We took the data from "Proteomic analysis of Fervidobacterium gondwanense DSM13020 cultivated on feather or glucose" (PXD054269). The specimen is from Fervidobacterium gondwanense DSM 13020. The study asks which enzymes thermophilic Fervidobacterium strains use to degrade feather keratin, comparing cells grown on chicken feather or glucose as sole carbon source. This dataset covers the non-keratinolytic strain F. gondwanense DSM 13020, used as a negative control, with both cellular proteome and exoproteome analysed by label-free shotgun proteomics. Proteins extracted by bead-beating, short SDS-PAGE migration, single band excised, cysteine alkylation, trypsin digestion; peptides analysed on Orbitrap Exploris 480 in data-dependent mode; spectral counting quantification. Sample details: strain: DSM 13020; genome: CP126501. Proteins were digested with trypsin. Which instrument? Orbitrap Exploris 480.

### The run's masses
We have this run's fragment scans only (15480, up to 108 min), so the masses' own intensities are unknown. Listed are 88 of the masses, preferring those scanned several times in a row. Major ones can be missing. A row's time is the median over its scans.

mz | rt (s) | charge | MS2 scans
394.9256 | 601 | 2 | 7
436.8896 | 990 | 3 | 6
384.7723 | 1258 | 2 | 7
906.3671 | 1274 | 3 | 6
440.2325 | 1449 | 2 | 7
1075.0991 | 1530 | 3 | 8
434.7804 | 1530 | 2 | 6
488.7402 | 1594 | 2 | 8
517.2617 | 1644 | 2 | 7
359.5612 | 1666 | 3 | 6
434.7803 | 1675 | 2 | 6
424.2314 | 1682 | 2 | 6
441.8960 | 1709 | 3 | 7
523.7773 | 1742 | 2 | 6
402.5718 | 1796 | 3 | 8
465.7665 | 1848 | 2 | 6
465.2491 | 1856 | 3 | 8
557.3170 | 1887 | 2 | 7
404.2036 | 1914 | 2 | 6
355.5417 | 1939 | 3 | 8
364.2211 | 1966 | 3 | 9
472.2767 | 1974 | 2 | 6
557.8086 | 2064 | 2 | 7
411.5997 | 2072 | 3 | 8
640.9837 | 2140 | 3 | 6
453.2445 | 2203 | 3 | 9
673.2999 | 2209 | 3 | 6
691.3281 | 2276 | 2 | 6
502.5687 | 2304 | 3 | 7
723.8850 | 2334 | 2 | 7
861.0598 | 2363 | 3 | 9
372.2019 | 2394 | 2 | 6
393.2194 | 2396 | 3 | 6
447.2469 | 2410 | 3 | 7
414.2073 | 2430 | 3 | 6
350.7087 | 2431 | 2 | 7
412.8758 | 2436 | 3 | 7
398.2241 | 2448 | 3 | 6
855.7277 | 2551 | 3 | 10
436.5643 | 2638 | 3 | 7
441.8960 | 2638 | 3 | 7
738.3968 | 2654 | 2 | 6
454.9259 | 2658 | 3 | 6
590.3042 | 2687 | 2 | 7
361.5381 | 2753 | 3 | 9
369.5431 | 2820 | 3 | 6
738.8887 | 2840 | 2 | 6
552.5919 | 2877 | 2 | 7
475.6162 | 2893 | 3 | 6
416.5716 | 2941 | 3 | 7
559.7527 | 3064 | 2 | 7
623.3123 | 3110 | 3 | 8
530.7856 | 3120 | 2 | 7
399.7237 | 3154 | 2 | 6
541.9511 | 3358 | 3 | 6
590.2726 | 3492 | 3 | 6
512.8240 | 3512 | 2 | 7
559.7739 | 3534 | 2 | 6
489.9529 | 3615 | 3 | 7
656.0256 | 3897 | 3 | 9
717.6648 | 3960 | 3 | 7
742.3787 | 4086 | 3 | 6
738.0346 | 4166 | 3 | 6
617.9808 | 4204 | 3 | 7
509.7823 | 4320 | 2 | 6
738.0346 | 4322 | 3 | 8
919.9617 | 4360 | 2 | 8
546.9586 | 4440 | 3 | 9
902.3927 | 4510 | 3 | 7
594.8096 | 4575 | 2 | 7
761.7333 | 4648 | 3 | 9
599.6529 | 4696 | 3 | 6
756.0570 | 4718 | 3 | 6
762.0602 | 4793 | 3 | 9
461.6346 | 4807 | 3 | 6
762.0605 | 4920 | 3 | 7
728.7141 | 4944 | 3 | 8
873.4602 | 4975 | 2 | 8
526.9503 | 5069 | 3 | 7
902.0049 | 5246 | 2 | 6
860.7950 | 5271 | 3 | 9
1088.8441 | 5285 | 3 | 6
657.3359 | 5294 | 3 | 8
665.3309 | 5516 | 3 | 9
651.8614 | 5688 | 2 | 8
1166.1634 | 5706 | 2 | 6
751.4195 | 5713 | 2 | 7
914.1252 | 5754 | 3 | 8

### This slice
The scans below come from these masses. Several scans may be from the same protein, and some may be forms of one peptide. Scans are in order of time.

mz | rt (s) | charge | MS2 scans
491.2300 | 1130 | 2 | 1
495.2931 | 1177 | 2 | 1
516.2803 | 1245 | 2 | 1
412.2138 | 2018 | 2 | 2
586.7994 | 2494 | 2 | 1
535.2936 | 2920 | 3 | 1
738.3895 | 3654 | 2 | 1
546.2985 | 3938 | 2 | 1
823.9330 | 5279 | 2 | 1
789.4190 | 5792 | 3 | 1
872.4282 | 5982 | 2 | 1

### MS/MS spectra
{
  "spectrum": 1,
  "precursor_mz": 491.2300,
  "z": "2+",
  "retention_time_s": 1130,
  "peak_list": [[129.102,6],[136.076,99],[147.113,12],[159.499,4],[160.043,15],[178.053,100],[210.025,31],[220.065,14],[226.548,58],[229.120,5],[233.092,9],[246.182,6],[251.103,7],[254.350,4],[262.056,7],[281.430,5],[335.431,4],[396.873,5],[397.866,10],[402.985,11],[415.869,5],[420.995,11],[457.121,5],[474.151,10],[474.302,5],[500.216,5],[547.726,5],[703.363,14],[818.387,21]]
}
Peaks accounted for: 129.102: y1-H2O, 136.076: immonium Y, 147.113: y1, 246.182: y2, 251.103: a2, 703.363: y6, 818.387: y7
Best hit: YDNDEVVK
Chance of being right: 98%
Close rivals: none
Source protein: Peptide/nickel transport system substrate-binding protein (SAMN02745226_01429, A0A1M7T0D4)

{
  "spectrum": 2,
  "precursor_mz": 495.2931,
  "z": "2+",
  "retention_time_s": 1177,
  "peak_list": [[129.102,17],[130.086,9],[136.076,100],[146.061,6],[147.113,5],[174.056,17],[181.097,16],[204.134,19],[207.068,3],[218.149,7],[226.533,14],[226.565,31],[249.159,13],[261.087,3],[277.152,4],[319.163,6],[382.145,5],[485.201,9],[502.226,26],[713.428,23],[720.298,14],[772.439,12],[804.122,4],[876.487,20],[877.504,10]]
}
Peaks accounted for: 129.102: y1-H2O, 130.086: y1-NH3, 136.076: immonium Y, 147.113: y1, 218.149: y2, 249.159: a2, 277.152: b2, 713.428: y6, 772.439: b6, 876.487: y7
Best hit: IYIRPEAK
Chance of being right: 70%
Close rivals: anything else - 30%
Source protein: Peptide/nickel transport system substrate-binding protein (SAMN02745226_01429, A0A1M7T0D4), if the peptide is right

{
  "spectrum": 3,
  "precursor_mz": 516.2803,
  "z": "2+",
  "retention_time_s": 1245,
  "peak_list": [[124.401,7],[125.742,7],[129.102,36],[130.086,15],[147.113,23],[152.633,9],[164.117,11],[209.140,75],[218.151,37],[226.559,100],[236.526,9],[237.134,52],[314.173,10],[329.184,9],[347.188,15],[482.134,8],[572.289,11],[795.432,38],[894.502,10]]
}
Peaks accounted for: 129.102: y1-H2O, 130.086: y1-NH3, 147.113: y1, 209.140: a2, 218.151: y2, 237.134: b2, 314.173: internal ALE, 329.184: y3-H2O, 347.188: y3, 572.289: b5, 795.432: y7, 894.502: y8
Best hit: HVYTALEAK
Chance of being right: 99%
Close rivals: none
Source protein: Peptide/nickel transport system substrate-binding protein (SAMN02745226_01429, A0A1M7T0D4)

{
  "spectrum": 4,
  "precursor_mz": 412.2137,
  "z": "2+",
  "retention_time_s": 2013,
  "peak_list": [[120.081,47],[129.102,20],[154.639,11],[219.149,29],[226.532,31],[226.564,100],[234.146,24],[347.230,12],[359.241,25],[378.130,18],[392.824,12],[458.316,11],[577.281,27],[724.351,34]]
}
Peaks accounted for: 120.081: immonium F, 129.102: y1-H2O, 219.149: a2, 234.146: y2, 347.230: y3, 378.130: internal FDD, 577.281: y5, 724.351: y6
Best hit: VFDDLSK
Chance of being right: 85%
Close rivals: anything else - 15%
Source protein: Peptide/nickel transport system substrate-binding protein (SAMN02745226_01429, A0A1M7T0D4)

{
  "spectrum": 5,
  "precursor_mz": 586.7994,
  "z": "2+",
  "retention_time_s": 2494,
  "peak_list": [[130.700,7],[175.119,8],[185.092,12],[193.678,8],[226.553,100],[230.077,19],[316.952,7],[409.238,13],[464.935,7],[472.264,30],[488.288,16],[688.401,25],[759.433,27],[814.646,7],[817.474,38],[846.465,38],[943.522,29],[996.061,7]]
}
Peaks accounted for: 175.119: y1, 185.092: internal PS, 230.077: b2, 472.264: y9(2+), 488.288: y4, 688.401: y6, 759.433: y7, 846.465: y8, 943.522: y9
Best hit: DNPSASLAIER
Chance of being right: 99%
Close rivals: none
Source protein: Peptide/nickel transport system substrate-binding protein (SAMN02745226_01429, A0A1M7T0D4)

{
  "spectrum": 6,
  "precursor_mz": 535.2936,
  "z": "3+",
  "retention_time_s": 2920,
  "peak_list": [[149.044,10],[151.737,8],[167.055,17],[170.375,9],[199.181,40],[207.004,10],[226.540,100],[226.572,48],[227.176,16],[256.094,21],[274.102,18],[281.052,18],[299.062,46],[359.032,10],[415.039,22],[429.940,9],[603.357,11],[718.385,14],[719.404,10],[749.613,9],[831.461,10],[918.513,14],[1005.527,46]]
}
Peaks accounted for: 199.181: a2, 227.176: b2, 256.094: internal DSA-H2O, 274.102: internal DSA, 603.357: y5, 718.385: y6, 831.461: y7, 918.513: y8, 1005.527: y9
Best hit: LLDSAVSSLDSNVRK
Chance of being right: 90%
Close rivals: none
Source protein: Peptide/nickel transport system substrate-binding protein (SAMN02745226_01429, A0A1M7T0D4)

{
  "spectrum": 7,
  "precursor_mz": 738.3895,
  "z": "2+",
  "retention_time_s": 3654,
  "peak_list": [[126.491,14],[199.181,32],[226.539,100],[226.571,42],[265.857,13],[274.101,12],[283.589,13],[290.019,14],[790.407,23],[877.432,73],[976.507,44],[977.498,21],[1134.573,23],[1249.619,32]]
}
Peaks accounted for: 199.181: a2, 274.101: internal DSA, 790.407: y7, 877.432: y8, 976.507: y9, 1134.573: y11, 1249.619: y12
Best hit: LLDSAVSSLDSNVR
Chance of being right: 90%
Close rivals: none
Source protein: Peptide/nickel transport system substrate-binding protein (SAMN02745226_01429, A0A1M7T0D4)

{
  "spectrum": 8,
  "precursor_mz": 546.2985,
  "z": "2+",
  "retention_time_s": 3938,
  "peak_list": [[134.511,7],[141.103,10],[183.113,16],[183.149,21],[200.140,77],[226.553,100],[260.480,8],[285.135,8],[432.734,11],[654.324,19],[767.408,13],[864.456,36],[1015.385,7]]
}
Peaks accounted for: 200.140: a2, 432.734: y7(2+), 654.324: y5, 767.408: y6, 864.456: y7
Best hit: NLPIGTWYK
Chance of being right: 90%
Close rivals: none
Source protein: Peptide/nickel transport system substrate-binding protein (SAMN02745226_01429, A0A1M7T0D4)

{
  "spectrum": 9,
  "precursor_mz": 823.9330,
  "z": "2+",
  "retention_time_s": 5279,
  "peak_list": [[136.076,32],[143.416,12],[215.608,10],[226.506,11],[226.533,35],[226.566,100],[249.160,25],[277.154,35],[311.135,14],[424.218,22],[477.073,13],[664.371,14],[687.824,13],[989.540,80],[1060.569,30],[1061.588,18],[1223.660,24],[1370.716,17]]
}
Peaks accounted for: 136.076: immonium Y, 249.160: a2, 277.154: b2, 311.135: internal YF, 424.218: b3, 664.371: y5, 989.540: y8, 1060.569: y9, 1223.660: y10, 1370.716: y11
Best hit: LYFYAPDIVVYQR
Chance of being right: 90%
Close rivals: none
Source protein: Peptide/nickel transport system substrate-binding protein (SAMN02745226_01429, A0A1M7T0D4)

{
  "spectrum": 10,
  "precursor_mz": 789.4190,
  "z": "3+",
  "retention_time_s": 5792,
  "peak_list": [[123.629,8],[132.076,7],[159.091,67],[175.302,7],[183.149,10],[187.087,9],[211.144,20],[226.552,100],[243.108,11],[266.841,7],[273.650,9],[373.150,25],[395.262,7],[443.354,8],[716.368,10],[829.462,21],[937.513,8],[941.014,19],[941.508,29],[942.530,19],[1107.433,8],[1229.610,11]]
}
Peaks accounted for: 159.091: immonium W, 373.150: b3, 395.262: internal PLIA, 937.513: y8, 941.014: y16(2+), 941.508: y16(2+) isotope, 1229.610: y10
Best hit: DAWIPLIAEKYEFVNSTTLR
Chance of being right: 60%
Close rivals: anything else - 40%
Source protein: Peptide/nickel transport system substrate-binding protein (SAMN02745226_01429, A0A1M7T0D4), if the peptide is right

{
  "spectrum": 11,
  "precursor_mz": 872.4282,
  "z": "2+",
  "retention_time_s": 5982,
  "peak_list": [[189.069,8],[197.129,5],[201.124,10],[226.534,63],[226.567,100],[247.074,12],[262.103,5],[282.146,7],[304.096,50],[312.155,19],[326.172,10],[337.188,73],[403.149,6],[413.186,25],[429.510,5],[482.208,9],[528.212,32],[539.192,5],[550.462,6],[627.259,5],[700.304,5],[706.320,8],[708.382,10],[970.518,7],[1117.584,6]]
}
Peaks accounted for: 197.129: a2, 326.172: b3, 627.259: b6, 708.382: y6, 970.518: y8, 1117.584: y9
Best hit: [-17.0265]-QITADDFVYAFELTK
Chance of being right: 90%
Close rivals: none
Source protein: Peptide/nickel transport system substrate-binding protein (SAMN02745226_01429, A0A1M7T0D4)

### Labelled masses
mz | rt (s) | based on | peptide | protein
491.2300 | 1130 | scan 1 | YDNDEVVK | Peptide/nickel transport system substrate-binding protein (A0A1M7T0D4)
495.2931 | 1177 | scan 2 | IYIRPEAK (uncertain) | Peptide/nickel transport system substrate-binding protein (A0A1M7T0D4), if the peptide is right
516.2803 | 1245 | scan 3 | HVYTALEAK | Peptide/nickel transport system substrate-binding protein (A0A1M7T0D4)
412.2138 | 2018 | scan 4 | VFDDLSK | Peptide/nickel transport system substrate-binding protein (A0A1M7T0D4)
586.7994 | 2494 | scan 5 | DNPSASLAIER | Peptide/nickel transport system substrate-binding protein (A0A1M7T0D4)
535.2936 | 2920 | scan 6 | LLDSAVSSLDSNVRK | Peptide/nickel transport system substrate-binding protein (A0A1M7T0D4)
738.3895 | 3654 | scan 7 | LLDSAVSSLDSNVR | Peptide/nickel transport system substrate-binding protein (A0A1M7T0D4)
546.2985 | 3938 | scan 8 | NLPIGTWYK | Peptide/nickel transport system substrate-binding protein (A0A1M7T0D4)
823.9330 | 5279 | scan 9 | LYFYAPDIVVYQR | Peptide/nickel transport system substrate-binding protein (A0A1M7T0D4)
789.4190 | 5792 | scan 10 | DAWIPLIAEKYEFVNSTTLR (uncertain) | Peptide/nickel transport system substrate-binding protein (A0A1M7T0D4), if the peptide is right
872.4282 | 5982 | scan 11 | [-17.0265]-QITADDFVYAFELTK | Peptide/nickel transport system substrate-binding protein (A0A1M7T0D4)

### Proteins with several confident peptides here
- Scans 1, 3, 4, 5, 6, 7, 8, 9 and 11: 9 peptides of Peptide/nickel transport system substrate-binding protein (SAMN02745226_01429, A0A1M7T0D4). These scans cover residues 102-116, 168-176, 199-211, 236-246, 267-275, 484-506 and 595-601 of its 604 residues. Scans 2 and 10 may belong here too.